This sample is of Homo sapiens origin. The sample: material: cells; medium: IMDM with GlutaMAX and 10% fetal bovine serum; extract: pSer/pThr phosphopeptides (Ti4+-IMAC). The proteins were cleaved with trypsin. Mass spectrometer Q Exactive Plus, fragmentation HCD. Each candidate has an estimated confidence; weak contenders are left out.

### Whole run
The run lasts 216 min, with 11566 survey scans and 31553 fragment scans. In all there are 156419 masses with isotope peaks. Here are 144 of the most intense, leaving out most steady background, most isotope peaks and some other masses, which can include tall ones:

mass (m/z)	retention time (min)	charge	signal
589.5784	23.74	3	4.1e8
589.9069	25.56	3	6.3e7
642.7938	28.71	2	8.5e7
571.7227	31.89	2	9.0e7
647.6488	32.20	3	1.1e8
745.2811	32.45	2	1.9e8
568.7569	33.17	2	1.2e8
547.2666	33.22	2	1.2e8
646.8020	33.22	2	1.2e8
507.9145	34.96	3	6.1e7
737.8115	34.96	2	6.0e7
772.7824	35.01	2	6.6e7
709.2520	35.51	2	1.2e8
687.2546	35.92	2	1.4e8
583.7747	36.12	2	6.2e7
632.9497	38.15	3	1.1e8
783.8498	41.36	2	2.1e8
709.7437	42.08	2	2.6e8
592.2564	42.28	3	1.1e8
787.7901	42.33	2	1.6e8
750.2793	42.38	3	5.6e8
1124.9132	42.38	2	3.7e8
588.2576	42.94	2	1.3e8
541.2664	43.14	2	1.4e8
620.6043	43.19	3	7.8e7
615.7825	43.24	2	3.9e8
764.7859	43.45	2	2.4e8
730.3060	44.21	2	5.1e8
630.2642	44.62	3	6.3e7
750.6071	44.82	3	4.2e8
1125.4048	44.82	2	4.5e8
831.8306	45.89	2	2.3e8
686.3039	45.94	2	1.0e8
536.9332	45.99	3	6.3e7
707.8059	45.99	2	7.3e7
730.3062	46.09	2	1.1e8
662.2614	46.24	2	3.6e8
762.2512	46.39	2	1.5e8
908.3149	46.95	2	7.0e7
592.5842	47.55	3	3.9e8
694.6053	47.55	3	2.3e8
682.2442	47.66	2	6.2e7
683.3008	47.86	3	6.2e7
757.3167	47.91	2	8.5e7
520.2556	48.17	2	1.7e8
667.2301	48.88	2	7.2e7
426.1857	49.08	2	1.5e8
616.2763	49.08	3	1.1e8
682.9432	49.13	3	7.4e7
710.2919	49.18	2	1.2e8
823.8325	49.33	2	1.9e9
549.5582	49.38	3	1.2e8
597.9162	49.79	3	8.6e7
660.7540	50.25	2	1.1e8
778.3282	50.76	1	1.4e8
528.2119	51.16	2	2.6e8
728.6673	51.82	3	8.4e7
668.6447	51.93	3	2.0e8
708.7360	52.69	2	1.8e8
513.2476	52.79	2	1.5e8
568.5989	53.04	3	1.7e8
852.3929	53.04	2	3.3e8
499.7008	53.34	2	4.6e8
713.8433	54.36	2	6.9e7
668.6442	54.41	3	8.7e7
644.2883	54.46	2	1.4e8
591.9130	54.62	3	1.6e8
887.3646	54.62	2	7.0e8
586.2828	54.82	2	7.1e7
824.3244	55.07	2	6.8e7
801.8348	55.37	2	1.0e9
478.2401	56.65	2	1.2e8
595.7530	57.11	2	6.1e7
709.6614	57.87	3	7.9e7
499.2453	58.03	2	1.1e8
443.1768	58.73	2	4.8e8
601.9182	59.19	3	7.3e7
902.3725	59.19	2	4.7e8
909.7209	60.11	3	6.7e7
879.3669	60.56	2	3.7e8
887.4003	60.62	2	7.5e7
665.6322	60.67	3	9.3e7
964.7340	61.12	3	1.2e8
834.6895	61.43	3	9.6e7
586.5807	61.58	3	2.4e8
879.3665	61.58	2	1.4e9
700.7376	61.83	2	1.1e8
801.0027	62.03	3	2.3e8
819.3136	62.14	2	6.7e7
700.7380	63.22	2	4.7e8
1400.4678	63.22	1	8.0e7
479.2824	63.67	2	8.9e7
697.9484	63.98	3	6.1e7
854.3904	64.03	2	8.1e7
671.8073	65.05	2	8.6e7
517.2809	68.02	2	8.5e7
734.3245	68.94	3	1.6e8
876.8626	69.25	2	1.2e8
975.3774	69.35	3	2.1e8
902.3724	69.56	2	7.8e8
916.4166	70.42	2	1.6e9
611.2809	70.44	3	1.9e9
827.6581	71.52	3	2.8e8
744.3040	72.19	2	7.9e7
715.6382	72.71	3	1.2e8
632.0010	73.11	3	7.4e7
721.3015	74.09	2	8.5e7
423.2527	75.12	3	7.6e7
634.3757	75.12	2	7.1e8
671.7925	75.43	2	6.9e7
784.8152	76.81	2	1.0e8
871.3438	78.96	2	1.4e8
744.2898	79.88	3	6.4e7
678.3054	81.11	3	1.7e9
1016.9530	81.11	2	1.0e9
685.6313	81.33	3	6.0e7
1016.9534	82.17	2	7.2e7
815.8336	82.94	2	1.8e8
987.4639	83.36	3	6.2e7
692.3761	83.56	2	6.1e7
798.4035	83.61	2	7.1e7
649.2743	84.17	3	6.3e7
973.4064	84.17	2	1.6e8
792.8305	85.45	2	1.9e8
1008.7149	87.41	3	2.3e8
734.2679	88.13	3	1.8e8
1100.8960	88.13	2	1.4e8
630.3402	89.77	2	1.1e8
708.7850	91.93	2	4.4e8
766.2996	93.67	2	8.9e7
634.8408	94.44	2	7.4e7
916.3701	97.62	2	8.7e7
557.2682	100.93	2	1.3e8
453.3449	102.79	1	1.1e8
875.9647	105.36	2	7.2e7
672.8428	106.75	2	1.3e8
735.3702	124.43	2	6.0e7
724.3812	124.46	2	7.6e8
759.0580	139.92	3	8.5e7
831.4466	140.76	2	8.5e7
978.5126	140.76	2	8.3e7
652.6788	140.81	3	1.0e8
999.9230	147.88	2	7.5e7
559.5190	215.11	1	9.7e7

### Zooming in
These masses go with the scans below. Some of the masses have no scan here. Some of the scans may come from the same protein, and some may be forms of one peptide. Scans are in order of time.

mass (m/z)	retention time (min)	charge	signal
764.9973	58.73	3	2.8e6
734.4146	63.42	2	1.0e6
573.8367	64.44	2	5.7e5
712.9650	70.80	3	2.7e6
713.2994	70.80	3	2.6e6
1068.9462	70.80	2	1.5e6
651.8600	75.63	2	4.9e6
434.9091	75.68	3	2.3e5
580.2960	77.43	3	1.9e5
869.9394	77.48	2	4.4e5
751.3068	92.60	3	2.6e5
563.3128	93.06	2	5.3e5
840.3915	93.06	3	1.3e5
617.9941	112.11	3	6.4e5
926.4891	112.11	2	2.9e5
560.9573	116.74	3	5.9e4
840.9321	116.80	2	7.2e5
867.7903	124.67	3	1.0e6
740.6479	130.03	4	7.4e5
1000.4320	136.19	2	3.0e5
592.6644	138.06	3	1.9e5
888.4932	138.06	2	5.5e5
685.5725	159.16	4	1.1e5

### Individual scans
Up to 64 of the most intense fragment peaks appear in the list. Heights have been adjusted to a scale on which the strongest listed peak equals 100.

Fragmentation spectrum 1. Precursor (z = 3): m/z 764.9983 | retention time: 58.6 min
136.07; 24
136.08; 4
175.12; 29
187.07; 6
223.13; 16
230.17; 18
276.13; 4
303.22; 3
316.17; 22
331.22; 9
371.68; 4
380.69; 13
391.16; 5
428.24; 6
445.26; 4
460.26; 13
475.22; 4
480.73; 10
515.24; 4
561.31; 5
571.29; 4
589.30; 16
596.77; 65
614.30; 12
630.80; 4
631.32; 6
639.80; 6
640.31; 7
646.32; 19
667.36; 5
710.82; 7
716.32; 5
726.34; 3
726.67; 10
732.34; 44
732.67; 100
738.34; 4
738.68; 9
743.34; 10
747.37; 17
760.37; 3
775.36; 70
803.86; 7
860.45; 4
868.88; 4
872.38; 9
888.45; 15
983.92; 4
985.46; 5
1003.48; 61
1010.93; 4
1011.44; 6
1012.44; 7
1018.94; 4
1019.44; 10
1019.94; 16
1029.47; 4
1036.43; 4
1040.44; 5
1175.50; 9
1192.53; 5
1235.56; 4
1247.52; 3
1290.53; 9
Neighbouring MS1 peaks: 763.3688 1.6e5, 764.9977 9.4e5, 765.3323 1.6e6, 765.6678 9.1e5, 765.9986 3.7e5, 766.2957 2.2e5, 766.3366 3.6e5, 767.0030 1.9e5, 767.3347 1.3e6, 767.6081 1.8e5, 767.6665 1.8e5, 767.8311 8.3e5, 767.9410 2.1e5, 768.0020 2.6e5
Top hit: (tmt)-TEEGEIDYS(ph)AEEGENRR
Est. probability: 0.99
Not ruled out: none in contention
Assignments:
136.07  immonium Y
175.12  y1
187.07  int(EG)
223.13  y3²⁺
230.17  cleaved tag
303.22  a1
316.17  y5²⁺
331.22  b1
371.68  y6-H2O²⁺
380.69  y6²⁺
428.24  y3-NH3
445.26  y3
460.26  b2
480.73  y8²⁺
515.24  y9-H3PO4²⁺
561.31  a3
571.29  b3-H2O
589.30  b3
596.77  y10-H3PO4²⁺
614.30  y5-NH3
631.32  y5
646.32  b4
710.82  y12-H3PO4²⁺
732.34  precursor-H3PO4³⁺
732.67  precursor-H3PO4³⁺ iso1
743.34  y6-NH3
747.37  a5
760.37  y6
775.36  b5
803.86  y14-H3PO4²⁺
860.45  a6
872.38  y7-NH3
888.45  b6
985.46  b7-H2O
1003.48  b7
1029.47  y9-H3PO4
1192.53  y10-H3PO4
1235.56  b9-H3PO4

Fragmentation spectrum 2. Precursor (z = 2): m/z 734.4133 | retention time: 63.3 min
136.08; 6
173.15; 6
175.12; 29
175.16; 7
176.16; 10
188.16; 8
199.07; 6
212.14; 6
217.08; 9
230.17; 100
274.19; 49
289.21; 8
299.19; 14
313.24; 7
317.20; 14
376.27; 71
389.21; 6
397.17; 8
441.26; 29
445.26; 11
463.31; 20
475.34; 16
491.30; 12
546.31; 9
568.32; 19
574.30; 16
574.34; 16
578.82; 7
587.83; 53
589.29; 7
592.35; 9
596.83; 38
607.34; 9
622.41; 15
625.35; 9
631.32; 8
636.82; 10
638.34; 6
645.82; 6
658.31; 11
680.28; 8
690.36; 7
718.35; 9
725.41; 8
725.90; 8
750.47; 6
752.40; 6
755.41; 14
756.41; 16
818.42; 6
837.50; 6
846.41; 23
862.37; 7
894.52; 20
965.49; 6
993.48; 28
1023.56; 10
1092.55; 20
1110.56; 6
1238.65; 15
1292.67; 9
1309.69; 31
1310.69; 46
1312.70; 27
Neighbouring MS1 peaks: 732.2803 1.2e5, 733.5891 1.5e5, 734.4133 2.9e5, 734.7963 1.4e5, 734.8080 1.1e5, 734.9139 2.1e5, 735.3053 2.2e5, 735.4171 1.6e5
Top hit: (tmt)-SQEGSQFVK(tmt)
Est. probability: 0.99
Not ruled out: none in contention
Assignments:
230.17  cleaved tag
289.21  a1
317.20  b1
376.27  y1
445.26  b2
475.34  y2
546.31  a3
574.30  b3
622.41  y3
631.32  b4
690.36  a5
718.35  b5
725.41  precursor-H2O²⁺
725.90  precursor-NH3²⁺
750.47  y4
818.42  a6
837.50  y5
846.41  b6
894.52  y6
965.49  a7
993.48  b7
1023.56  y7
1092.55  b8

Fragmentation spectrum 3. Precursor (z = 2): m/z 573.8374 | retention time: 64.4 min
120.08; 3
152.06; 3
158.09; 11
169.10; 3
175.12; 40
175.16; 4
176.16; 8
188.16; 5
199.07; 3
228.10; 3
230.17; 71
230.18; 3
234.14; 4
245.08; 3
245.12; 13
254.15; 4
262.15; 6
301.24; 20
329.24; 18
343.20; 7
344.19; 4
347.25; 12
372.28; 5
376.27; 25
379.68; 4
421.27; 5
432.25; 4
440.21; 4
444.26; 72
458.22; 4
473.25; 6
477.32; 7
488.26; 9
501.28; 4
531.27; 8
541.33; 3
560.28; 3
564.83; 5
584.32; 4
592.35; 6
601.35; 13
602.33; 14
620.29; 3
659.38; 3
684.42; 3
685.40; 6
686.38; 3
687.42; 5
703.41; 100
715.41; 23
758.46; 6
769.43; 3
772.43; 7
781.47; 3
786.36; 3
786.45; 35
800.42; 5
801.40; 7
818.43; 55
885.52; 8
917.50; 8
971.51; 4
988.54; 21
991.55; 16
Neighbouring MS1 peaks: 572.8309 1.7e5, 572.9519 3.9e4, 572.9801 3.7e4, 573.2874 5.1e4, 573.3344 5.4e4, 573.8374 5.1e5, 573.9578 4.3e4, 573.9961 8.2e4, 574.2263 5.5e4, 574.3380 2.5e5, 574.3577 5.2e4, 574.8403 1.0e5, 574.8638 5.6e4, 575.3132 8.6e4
Top hit: (tmt)-VEGSLAVSR
Est. probability: 0.99
Not ruled out: none in contention
Assignments:
158.09  y1-NH3
175.12  y1
230.17  cleaved tag
245.12  y2-NH3
262.15  y2
301.24  a1
329.24  b1
344.19  y3-NH3
432.25  y4
564.83  precursor-H2O²⁺
584.32  b4-H2O
602.33  b4
687.42  a5
715.41  b5
758.46  a6
786.45  b6
800.42  y8-H2O
801.40  y8-NH3
818.43  y8
885.52  b7

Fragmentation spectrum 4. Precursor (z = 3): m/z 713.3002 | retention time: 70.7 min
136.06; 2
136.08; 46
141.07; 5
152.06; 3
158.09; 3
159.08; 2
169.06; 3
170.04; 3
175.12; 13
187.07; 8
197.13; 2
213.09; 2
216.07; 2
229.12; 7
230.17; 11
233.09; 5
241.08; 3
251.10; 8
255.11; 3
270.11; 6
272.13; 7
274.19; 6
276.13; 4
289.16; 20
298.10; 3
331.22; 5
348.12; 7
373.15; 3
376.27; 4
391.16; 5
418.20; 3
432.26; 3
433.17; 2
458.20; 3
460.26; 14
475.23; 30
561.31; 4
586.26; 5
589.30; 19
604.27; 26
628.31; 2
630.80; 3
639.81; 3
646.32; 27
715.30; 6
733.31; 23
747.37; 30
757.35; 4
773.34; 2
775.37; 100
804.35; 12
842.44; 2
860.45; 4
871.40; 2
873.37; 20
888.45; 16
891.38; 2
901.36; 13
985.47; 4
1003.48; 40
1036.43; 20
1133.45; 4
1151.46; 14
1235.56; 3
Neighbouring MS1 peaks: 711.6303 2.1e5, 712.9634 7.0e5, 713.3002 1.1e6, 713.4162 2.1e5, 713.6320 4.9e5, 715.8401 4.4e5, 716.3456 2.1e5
Top hit: (tmt)-TEEGEIDYS(ph)AEEGENR selected as M+1
Est. probability: 0.99
Not ruled out: none in contention
Assignments:
136.08  immonium Y
158.09  y1-NH3
159.08  int(EG-CO)
169.06  int(EG-H2O)
175.12  y1
187.07  int(EG)
229.12  int(ID)
230.17  cleaved tag
272.13  y2-NH3
289.16  y2
331.22  b1
418.20  y3
432.26  a2
458.20  y4-NH3
460.26  b2
475.23  y4
561.31  a3
586.26  y5-H2O
589.30  b3
604.27  y5
628.31  b4-H2O
646.32  b4
715.30  y6-H2O
733.31  y6
747.37  a5
757.35  b5-H2O
775.37  b5
804.35  y7
860.45  a6
873.37  y8-H3PO4
888.45  b6
985.47  b7-H2O
1003.48  b7
1036.43  y9-H3PO4
1151.46  y10-H3PO4
1235.56  b9-H3PO4

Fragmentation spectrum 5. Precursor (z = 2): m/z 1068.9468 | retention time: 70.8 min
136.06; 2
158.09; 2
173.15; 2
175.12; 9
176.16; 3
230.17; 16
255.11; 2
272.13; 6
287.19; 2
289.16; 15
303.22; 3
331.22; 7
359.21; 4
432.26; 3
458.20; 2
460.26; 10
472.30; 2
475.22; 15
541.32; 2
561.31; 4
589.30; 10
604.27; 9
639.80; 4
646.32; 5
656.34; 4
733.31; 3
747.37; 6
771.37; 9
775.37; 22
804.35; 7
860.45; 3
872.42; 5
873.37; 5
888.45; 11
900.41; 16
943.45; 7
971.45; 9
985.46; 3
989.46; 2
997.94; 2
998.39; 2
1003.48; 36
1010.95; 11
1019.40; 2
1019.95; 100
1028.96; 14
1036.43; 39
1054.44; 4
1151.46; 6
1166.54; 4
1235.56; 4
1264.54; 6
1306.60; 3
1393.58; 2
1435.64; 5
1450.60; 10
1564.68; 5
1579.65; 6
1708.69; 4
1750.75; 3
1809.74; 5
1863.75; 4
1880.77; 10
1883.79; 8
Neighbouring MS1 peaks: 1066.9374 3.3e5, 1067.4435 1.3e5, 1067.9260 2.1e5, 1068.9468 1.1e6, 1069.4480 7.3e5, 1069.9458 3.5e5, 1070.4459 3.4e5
Relative to scan 1, this peptide measures about 156.09 Da lighter. Shared peaks include scan 1's b1, b2, b3, b4, b5, b6, b7 and y1. Shifted by that mass: scan 1's y3 to 289.16 (y2 here), y5 to 475.22 (y4 here), y6 to 604.27 (y5 here).
Top hit: (tmt)-TEEGEIDYS(ph)AEEGENR
Est. probability: 0.99
Not ruled out: none in contention
Assignments:
158.09  y1-NH3
175.12  y1
230.17  cleaved tag
272.13  y2-NH3
289.16  y2
303.22  a1
331.22  b1
432.26  a2
458.20  y4-NH3
460.26  b2
475.22  y4
561.31  a3
589.30  b3
604.27  y5
646.32  b4
733.31  y6
747.37  a5
775.37  b5
804.35  y7
860.45  a6
873.37  y8-H3PO4
888.45  b6
985.46  b7-H2O
1003.48  b7
1019.95  precursor-H3PO4²⁺
1036.43  y9-H3PO4
1151.46  y10-H3PO4
1166.54  b8
1235.56  b9-H3PO4
1264.54  y11-H3PO4
1306.60  b10-H3PO4
1393.58  y12-H3PO4
1435.64  b11-H3PO4
1450.60  y13-H3PO4
1564.68  b12-H3PO4
1579.65  y14-H3PO4
1708.69  y15-H3PO4
1750.75  b14-H3PO4

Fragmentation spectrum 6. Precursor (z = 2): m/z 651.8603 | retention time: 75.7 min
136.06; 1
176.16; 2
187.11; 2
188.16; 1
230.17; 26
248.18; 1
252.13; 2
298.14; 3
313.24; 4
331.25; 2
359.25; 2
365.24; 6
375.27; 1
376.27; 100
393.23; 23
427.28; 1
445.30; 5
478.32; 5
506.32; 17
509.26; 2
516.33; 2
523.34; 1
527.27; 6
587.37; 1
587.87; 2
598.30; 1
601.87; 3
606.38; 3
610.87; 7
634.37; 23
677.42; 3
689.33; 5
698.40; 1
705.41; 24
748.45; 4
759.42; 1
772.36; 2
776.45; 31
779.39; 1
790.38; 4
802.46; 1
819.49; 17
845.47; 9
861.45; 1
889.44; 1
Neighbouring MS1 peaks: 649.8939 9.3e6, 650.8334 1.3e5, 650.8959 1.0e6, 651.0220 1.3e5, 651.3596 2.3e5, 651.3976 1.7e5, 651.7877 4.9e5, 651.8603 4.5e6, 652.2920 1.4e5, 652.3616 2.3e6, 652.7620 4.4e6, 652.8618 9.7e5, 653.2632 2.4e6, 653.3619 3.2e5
Top hit: (tmt)-YIQAAC(triox)K(tmt)
Est. probability: 0.90
Not ruled out: none in contention
Assignments:
230.17  cleaved tag
359.25  y1-NH3
365.24  a1
376.27  y1
393.23  b1
478.32  a2
506.32  b2
509.26  y2-H2O
527.27  y2
598.30  y3
606.38  a3
634.37  b3
677.42  a4
705.41  b4
748.45  a5
759.42  b5-NH3
776.45  b5

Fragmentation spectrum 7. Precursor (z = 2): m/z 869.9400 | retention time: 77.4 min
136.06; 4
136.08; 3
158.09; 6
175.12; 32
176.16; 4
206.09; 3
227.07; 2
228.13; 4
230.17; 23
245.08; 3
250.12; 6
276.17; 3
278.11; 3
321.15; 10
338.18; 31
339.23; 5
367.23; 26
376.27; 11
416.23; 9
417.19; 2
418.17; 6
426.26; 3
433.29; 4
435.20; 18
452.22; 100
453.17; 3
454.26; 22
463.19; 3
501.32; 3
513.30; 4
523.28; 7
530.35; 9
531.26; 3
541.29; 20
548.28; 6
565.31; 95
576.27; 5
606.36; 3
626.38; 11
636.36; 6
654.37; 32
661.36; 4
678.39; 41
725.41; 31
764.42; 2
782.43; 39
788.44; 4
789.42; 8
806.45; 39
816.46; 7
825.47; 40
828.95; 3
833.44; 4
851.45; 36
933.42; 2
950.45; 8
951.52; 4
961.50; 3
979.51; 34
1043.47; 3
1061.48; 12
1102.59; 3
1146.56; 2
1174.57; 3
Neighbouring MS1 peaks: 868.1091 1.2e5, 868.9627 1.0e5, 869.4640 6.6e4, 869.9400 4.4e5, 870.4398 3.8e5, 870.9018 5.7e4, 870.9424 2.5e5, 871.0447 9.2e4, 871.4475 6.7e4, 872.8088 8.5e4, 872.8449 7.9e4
Top hit: (tmt)-HSSLAGC(triox)QIINYR
Est. probability: 0.90
Not ruled out: none in contention
Assignments:
136.08  immonium Y
158.09  y1-NH3
175.12  y1
228.13  int(IN)
230.17  cleaved tag
250.12  int(NY-CO)
278.11  int(NY)
321.15  y2-NH3
338.18  y2
339.23  a1
367.23  b1
426.26  a2
435.20  y3-NH3
452.22  y3
454.26  b2
513.30  a3
523.28  b3-H2O
541.29  b3
548.28  y4-NH3
565.31  y4
626.38  a4
636.36  b4-H2O
654.37  b4
661.36  y5-NH3
678.39  y5
725.41  b5
764.42  b6-H2O
782.43  b6
789.42  y6-NH3
806.45  y6
933.42  b7
1043.47  b8-H2O
1061.48  b8
1174.57  b9

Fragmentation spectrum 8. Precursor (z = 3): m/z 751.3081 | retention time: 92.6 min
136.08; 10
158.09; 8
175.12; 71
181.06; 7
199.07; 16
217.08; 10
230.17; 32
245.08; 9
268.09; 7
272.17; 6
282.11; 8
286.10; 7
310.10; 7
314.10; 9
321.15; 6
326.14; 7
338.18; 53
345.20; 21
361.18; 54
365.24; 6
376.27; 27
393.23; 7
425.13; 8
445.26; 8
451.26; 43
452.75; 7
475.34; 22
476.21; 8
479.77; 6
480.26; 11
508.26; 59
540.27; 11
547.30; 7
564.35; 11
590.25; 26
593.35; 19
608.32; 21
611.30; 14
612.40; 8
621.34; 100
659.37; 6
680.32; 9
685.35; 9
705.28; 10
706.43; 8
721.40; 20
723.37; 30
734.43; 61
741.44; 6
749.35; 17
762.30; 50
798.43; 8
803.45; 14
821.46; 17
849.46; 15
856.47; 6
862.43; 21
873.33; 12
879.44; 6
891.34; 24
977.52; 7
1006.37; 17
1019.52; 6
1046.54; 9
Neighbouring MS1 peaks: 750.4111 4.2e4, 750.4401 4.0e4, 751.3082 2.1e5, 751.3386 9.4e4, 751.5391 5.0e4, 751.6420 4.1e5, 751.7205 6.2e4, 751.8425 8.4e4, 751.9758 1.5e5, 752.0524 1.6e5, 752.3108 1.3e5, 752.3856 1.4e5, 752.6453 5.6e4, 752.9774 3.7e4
Top hit: (tmt)-DYLLSES(ph)EDEGDNDGER
Est. probability: 0.95
Not ruled out: none in contention
Assignments:
136.08  immonium Y
158.09  y1-NH3
175.12  y1
199.07  int(SE-H2O)
217.08  int(SE)
230.17  cleaved tag
245.08  int(ED)
345.20  b1
361.18  y3
476.21  y4
480.26  a2
508.26  b2
590.25  y5
593.35  a3
621.34  b3
705.28  y6
706.43  a4
734.43  b4
762.30  y7
803.45  b5-H2O
821.46  b5
873.33  y8-H2O
891.34  y8
1006.37  y9
1019.52  b7-H3PO4

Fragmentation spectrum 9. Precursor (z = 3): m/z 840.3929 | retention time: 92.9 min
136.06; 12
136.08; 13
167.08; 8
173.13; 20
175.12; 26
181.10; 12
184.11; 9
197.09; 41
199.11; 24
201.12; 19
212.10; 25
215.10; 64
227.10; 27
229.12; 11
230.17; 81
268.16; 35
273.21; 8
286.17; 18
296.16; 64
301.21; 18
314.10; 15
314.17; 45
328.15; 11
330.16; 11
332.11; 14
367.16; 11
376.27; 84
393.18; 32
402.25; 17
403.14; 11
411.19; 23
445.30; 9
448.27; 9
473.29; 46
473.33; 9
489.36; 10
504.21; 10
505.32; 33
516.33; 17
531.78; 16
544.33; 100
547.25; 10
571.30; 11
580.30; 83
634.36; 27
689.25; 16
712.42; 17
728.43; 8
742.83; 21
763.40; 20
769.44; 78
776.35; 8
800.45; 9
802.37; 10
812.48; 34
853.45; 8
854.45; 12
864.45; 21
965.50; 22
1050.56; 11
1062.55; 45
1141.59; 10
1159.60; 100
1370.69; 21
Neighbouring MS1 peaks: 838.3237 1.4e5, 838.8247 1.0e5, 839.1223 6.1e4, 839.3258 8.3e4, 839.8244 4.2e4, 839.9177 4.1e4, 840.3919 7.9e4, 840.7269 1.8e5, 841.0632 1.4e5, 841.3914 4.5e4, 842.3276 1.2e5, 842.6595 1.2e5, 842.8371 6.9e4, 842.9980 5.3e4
Top hit: (ac)-ATVEPETTPT(ph)PNPPTTEEEK(tmt)
Est. probability: 0.65
Not ruled out: (ac)-ATVEPETT(ph)PTPNPPTTEEEK(tmt) (prob. 0.25); (ac)-ATVEPET(ph)TPTPNPPTTEEEK(tmt) (prob. 0.05)
Assignments under the best match:
173.13  int(TV-CO)
181.10  int(TP-H2O)
184.11  int(PN-CO)
197.09  b2-H2O
199.11  int(TP)
201.12  int(TV)
212.10  int(PN)
215.10  b2
227.10  int(EP)
229.12  int(VE)
230.17  cleaved tag
286.17  a3
296.16  b3-H2O
314.17  b3
328.15  int(PET)
330.16  int(TVE)
376.27  y1
505.32  y2
531.78  y7²⁺
571.30  y8-H2O²⁺
580.30  y8²⁺
634.36  y3
763.40  y4
776.35  y11²⁺
864.45  y5
965.50  y6
1062.55  y7
1141.59  y8-H2O
1159.60  y8
1370.69  y10

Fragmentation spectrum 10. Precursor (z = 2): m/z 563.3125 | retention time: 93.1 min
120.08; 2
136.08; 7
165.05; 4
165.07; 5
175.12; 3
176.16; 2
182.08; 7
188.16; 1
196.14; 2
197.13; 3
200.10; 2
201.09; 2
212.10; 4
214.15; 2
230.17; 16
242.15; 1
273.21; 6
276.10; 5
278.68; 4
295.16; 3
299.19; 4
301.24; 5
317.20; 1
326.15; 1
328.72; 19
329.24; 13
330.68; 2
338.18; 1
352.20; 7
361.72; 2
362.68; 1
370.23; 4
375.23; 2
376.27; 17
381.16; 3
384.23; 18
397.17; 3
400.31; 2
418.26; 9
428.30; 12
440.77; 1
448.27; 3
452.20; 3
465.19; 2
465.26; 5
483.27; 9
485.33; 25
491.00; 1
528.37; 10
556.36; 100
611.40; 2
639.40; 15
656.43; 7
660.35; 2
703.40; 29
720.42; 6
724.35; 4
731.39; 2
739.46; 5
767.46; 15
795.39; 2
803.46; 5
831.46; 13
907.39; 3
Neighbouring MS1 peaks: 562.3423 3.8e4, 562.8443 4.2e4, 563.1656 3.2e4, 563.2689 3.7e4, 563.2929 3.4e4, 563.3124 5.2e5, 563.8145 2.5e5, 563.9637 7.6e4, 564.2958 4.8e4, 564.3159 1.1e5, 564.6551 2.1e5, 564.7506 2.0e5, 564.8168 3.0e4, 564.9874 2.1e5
Top hit: (tmt)-VVGAM(ox)QLY
Est. probability: 0.99
Not ruled out: none in contention
Assignments:
136.08  immonium Y
182.08  y1
214.15  int(QL-CO)
230.17  cleaved tag
242.15  int(QL)
276.10  int(M(ox)Q)
295.16  y2
301.24  a1
329.24  b1
400.31  a2
428.30  b2
485.33  b3
528.37  a4
556.36  b4
639.40  b5-CH4SO
703.40  b5
767.46  b6-CH4SO
803.46  a6
831.46  b6

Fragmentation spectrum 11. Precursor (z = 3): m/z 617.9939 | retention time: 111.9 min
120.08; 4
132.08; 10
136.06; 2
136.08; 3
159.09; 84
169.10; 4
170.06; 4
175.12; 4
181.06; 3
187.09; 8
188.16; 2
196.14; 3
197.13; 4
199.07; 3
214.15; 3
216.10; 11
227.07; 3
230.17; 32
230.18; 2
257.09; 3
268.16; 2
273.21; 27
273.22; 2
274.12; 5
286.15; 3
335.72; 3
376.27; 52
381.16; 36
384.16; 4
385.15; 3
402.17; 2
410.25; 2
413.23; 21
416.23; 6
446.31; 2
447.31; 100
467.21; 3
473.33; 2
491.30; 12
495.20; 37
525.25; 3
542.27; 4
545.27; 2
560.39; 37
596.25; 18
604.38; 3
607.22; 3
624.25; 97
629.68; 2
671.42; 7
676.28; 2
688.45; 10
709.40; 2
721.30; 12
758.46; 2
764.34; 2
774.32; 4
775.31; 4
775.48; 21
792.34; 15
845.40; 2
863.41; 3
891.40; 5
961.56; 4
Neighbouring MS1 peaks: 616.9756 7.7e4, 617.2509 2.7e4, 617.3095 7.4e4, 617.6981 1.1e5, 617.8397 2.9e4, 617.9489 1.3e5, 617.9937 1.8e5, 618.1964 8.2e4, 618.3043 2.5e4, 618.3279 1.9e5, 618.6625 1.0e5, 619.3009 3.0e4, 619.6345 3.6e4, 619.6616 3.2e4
Top hit: (tmt)-C(triox)NEPAVWSQLAK(tmt)
Est. probability: 0.90
Not ruled out: none in contention
Assignments:
159.09  immonium W
169.10  int(PA)
216.10  int(SQ)
230.17  cleaved tag
268.16  int(PAV)
274.12  int(WS)
286.15  int(VW)
376.27  y1
381.16  b1
384.16  int(WSQ-H2O)
402.17  int(WSQ)
447.31  y2
467.21  a2
495.20  b2
560.39  y3
596.25  a3
607.22  b3-NH3
624.25  b3
671.42  y4-NH3
688.45  y4
721.30  b4
758.46  y5-NH3
764.34  a5
774.32  b5-H2O
775.31  b5-NH3
775.48  y5
792.34  b5
863.41  a6
891.40  b6
961.56  y6

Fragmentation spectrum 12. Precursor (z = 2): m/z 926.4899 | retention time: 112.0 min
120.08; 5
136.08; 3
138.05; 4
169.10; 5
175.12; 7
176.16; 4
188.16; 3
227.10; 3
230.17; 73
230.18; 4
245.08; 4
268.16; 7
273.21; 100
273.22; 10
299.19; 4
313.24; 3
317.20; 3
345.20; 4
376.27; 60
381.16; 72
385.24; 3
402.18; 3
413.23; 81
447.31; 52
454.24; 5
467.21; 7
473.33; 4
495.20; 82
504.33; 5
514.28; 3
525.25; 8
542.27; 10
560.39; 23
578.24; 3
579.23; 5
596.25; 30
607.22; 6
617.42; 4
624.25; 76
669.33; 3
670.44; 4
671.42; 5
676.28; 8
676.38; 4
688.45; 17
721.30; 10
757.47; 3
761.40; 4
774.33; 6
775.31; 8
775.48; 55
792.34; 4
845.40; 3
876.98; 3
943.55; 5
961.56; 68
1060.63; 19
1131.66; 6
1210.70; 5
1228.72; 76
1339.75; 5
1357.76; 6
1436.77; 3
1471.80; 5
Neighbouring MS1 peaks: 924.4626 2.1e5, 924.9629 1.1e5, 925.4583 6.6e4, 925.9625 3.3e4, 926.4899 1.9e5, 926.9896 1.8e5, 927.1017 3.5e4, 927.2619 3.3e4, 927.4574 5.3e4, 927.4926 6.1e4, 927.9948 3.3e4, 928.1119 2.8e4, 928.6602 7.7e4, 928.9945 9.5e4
Same neutral mass as scan 11, in a different charge state and at about the same time. Recurring here: scan 11's b4, b5, y1, y2, y3, y4, y5 and y6.
Top hit: (tmt)-C(triox)NEPAVWSQLAK(tmt)
Est. probability: 0.90
Not ruled out: none in contention
Assignments:
169.10  int(PA)
227.10  int(EP)
230.17  cleaved tag
268.16  int(PAV)
376.27  y1
381.16  b1
402.18  int(WSQ)
447.31  y2
454.24  int(PAVW)
467.21  a2
495.20  b2
560.39  y3
596.25  a3
607.22  b3-NH3
624.25  b3
669.33  int(PAVWSQ)
670.44  y4-H2O
671.42  y4-NH3
688.45  y4
721.30  b4
757.47  y5-H2O
774.33  b5-H2O
775.31  b5-NH3
775.48  y5
792.34  b5
943.55  y6-H2O
961.56  y6
1060.63  y7
1131.66  y8
1210.70  y9-H2O
1228.72  y9
1339.75  y10-H2O
1357.76  y10
1471.80  y11

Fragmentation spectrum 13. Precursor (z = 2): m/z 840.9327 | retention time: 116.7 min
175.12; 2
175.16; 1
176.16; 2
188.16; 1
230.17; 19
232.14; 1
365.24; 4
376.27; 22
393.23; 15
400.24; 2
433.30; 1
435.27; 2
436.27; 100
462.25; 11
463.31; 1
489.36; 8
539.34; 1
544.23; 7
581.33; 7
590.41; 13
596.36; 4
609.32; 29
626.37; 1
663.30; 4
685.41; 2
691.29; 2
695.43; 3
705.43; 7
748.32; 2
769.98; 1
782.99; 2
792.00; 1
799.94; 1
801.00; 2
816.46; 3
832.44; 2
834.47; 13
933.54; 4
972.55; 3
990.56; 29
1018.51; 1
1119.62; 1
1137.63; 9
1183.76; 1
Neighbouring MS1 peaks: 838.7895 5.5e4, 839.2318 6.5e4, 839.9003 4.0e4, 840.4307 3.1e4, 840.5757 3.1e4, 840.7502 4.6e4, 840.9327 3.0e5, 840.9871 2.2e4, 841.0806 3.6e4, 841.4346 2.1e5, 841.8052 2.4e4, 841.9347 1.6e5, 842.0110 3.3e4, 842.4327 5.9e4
Top hit: (tmt)-YC(triox)FGVEDTLK(tmt)
Est. probability: 0.90
Not ruled out: none in contention
Assignments:
230.17  cleaved tag
365.24  a1
376.27  y1
393.23  b1
489.36  y2
544.23  b2
590.41  y3
663.30  a3
691.29  b3
705.43  y4
748.32  b4
816.46  y5-H2O
834.47  y5
933.54  y6
972.55  y7-H2O
990.56  y7
1119.62  y8-H2O
1137.63  y8

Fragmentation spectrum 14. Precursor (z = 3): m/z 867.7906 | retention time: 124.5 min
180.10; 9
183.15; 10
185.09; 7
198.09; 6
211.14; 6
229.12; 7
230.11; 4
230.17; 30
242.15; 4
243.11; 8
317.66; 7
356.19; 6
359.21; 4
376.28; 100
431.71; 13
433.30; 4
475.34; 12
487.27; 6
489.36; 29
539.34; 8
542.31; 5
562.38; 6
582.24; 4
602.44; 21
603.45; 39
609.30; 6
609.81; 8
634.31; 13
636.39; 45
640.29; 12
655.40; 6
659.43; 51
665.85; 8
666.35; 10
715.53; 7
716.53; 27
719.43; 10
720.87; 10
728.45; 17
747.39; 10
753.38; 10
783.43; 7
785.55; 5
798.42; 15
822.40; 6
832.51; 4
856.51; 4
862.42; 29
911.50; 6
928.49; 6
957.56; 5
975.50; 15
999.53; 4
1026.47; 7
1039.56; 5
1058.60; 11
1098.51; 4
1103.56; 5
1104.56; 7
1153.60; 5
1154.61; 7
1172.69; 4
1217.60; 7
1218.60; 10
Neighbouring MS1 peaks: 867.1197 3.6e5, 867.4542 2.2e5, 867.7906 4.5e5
Top hit: (tmt)-EQM(ox)IDLQNLLTTQS(ph)PSVK(tmt) selected as M+2
Est. probability: 0.98
Not ruled out: none in contention
Assignments:
230.17  cleaved tag
356.19  int(LQN)
359.21  b1
376.28  y1
475.34  y2
487.27  b2
562.38  y3
634.31  b3
659.43  y4
728.45  y5-H3PO4
747.39  b4
798.42  b5-CH4SO
856.51  y6-H3PO4
862.42  b5
911.50  b6-CH4SO
957.56  y7-H3PO4
975.50  b6
1039.56  b7-CH4SO
1058.60  y8-H3PO4
1103.56  b7
1104.56  b7 iso1
1153.60  b8-CH4SO
1154.61  b8-CH4SO iso1
1217.60  b8
1218.60  b8 iso1

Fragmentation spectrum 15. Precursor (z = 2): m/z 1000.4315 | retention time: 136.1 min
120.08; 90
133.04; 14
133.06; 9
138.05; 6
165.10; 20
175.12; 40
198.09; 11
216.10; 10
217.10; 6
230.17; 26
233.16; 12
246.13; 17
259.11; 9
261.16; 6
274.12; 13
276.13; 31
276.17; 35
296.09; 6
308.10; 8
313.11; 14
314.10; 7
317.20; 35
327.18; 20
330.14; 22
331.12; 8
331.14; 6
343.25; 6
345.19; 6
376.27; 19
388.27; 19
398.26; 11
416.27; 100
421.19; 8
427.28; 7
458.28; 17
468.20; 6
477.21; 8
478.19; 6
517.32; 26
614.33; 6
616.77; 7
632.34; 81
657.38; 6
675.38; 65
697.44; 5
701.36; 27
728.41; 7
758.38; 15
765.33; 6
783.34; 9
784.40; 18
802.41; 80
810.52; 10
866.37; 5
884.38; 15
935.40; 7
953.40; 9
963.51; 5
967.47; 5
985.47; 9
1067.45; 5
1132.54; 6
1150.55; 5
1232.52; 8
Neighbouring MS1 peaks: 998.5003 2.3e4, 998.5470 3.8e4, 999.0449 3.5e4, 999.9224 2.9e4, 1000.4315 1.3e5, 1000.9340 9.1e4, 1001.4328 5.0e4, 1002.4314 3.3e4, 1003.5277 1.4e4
Top hit: no confident match

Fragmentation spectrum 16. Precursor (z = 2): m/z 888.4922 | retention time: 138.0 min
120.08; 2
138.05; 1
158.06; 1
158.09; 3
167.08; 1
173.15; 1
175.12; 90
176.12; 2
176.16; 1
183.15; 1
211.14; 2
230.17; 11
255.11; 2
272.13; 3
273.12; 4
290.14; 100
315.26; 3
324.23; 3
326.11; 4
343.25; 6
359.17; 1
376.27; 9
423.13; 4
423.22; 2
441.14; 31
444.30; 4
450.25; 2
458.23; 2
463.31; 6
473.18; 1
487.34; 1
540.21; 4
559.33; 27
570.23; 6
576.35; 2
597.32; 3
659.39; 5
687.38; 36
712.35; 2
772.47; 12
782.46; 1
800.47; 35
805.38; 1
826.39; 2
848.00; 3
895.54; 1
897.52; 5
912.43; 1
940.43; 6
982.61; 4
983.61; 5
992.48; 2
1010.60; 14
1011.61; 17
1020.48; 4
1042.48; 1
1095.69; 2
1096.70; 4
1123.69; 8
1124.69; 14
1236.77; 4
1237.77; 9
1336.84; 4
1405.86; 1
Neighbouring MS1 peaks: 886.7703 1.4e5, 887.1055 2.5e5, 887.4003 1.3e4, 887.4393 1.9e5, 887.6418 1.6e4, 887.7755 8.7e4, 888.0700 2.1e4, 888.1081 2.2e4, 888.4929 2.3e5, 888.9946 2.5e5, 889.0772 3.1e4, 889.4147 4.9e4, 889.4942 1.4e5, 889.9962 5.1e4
Top hit: (tmt)-LTDQLPLIIVC(triox)DR
Est. probability: 0.90
Not ruled out: none in contention
Assignments:
158.09  y1-NH3
175.12  y1
183.15  int(LP-CO)
211.14  int(LP)
230.17  cleaved tag
272.13  y2-H2O
273.12  y2-NH3
290.14  y2
315.26  a1
324.23  int(LPL)
343.25  b1
423.13  y3-H2O
441.14  y3
444.30  b2
540.21  y4
559.33  b3
659.39  a4
687.38  b4
772.47  a5
782.46  b5-H2O
800.47  b5
897.52  b6
982.61  a7
1010.60  b7
1011.61  b7 iso1
1095.69  a8
1123.69  b8
1236.77  b9

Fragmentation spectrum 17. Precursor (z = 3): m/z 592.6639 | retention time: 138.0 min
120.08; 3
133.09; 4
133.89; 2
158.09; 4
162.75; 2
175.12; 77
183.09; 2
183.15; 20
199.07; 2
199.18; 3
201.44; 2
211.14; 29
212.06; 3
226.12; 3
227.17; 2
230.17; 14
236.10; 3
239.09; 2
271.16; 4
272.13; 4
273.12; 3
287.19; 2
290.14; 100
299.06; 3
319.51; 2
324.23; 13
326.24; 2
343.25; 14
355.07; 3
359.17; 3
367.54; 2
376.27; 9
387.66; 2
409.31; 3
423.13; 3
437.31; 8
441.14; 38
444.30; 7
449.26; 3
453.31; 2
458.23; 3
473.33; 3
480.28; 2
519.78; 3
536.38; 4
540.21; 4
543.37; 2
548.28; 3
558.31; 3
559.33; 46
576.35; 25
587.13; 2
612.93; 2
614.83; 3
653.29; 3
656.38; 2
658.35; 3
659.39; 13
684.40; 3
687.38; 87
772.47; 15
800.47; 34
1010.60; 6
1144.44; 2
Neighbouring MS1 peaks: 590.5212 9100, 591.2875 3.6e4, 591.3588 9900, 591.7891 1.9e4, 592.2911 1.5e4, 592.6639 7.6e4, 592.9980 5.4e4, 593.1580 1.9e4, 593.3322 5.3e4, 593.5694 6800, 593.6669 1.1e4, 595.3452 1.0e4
Same neutral mass as scan 16, in a different charge state and at about the same time. Shared peaks include scan 16's b3, b4, b5, b7, y1, y2, y3 and y4.
Top hit: (tmt)-LTDQLPLIIVC(triox)DR
Est. probability: 0.90
Not ruled out: none in contention
Assignments:
158.09  y1-NH3
175.12  y1
183.15  int(LP-CO)
199.18  int(LI-CO)
211.14  int(LP)
227.17  int(LI)
230.17  cleaved tag
272.13  y2-H2O
273.12  y2-NH3
290.14  y2
324.23  int(LPL)
326.24  int(IIV)
343.25  b1
423.13  y3-H2O
437.31  int(LPLI)
441.14  y3
444.30  b2
536.38  int(PLIIV)
540.21  y4
559.33  b3
653.29  y5
659.39  a4
687.38  b4
772.47  a5
800.47  b5
1010.60  b7

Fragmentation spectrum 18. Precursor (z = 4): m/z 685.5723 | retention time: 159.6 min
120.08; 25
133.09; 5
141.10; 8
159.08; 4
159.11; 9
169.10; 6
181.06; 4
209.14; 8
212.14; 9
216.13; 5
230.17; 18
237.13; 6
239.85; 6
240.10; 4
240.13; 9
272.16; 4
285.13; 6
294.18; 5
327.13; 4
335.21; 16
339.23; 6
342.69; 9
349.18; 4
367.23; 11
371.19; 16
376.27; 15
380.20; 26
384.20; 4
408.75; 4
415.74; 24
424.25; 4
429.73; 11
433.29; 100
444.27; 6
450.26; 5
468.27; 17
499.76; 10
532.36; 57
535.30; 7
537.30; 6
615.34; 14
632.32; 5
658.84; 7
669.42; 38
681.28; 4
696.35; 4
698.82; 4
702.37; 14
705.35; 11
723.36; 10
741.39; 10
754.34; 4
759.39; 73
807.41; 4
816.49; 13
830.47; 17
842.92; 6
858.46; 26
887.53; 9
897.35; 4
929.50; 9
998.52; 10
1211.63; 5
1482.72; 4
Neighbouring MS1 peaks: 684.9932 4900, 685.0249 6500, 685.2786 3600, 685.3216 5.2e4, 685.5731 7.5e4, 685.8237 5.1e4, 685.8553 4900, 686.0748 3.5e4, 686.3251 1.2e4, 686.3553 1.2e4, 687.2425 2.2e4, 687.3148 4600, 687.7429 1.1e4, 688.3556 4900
Top hit: no confident match

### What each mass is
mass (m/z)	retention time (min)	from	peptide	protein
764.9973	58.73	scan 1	(tmt)-TEEGEIDYS(ph)AEEGENRR	HNRNPLL
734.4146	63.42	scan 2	(tmt)-SQEGSQFVK(tmt)	ETF1
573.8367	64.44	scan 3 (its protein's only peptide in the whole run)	(tmt)-VEGSLAVSR	PPM1N (rests on one peptide)
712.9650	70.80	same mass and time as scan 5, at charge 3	(tmt)-TEEGEIDYS(ph)AEEGENR	HNRNPLL
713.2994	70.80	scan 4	(tmt)-TEEGEIDYS(ph)AEEGENR selected as M+1	HNRNPLL
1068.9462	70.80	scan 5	(tmt)-TEEGEIDYS(ph)AEEGENR	HNRNPLL
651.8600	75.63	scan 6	(tmt)-YIQAAC(triox)K(tmt)	CLTC (or a close relative)
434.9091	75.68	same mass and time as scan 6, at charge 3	(tmt)-YIQAAC(triox)K(tmt)	CLTC (or a close relative)
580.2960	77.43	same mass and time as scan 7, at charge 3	(tmt)-HSSLAGC(triox)QIINYR	CLTC
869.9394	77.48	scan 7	(tmt)-HSSLAGC(triox)QIINYR	CLTC
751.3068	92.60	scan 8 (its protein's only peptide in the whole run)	(tmt)-DYLLSES(ph)EDEGDNDGER	UTP14A (rests on one peptide)
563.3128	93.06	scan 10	(tmt)-VVGAM(ox)QLY	CLTC (or a close relative)
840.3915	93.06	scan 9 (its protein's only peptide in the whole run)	(ac)-ATVEPETTPT(ph)PNPPTTEEEK(tmt) (site uncertain)	EIF4E (rests on one peptide)
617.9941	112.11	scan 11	(tmt)-C(triox)NEPAVWSQLAK(tmt)	CLTC
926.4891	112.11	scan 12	(tmt)-C(triox)NEPAVWSQLAK(tmt)	CLTC
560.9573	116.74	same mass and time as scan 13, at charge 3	(tmt)-YC(triox)FGVEDTLK(tmt)	ETF1
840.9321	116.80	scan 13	(tmt)-YC(triox)FGVEDTLK(tmt)	ETF1
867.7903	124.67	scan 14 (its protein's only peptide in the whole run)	(tmt)-EQM(ox)IDLQNLLTTQS(ph)PSVK(tmt) selected as M+2	UTP14A (rests on one peptide)
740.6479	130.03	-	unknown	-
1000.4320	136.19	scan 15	unknown	-
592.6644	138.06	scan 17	(tmt)-LTDQLPLIIVC(triox)DR	CLTC (or a close relative)
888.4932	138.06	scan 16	(tmt)-LTDQLPLIIVC(triox)DR	CLTC (or a close relative)
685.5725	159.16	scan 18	unknown	-

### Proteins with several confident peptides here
- Scans 1, 4 and 5: 2 peptides of Heterogeneous nuclear ribonucleoprotein L-like (HNRNPLL, Q8WVV9). These scans cover residues 27-43 of its 542 residues.
- Scans 2 and 13: 2 peptides of Eukaryotic peptide chain release factor subunit 1 (ETF1, P62495). These scans cover residues 301-310 and 396-404 of its 437 residues.
- Scans 6, 7, 10, 11, 12, 16 and 17: 5 peptides of Clathrin heavy chain 1 (CLTC, Q00610). These scans cover residues 145-157, 177-184, 731-737, 768-780 and 1102-1113 of its 1675 residues. 3 of the peptides could also come from a close relative.
- Scans 8 and 14: 2 peptides of U3 small nucleolar RNA-associated protein 14 homolog A (UTP14A, Q9BVJ6). These scans cover residues 25-41 and 556-573 of its 771 residues.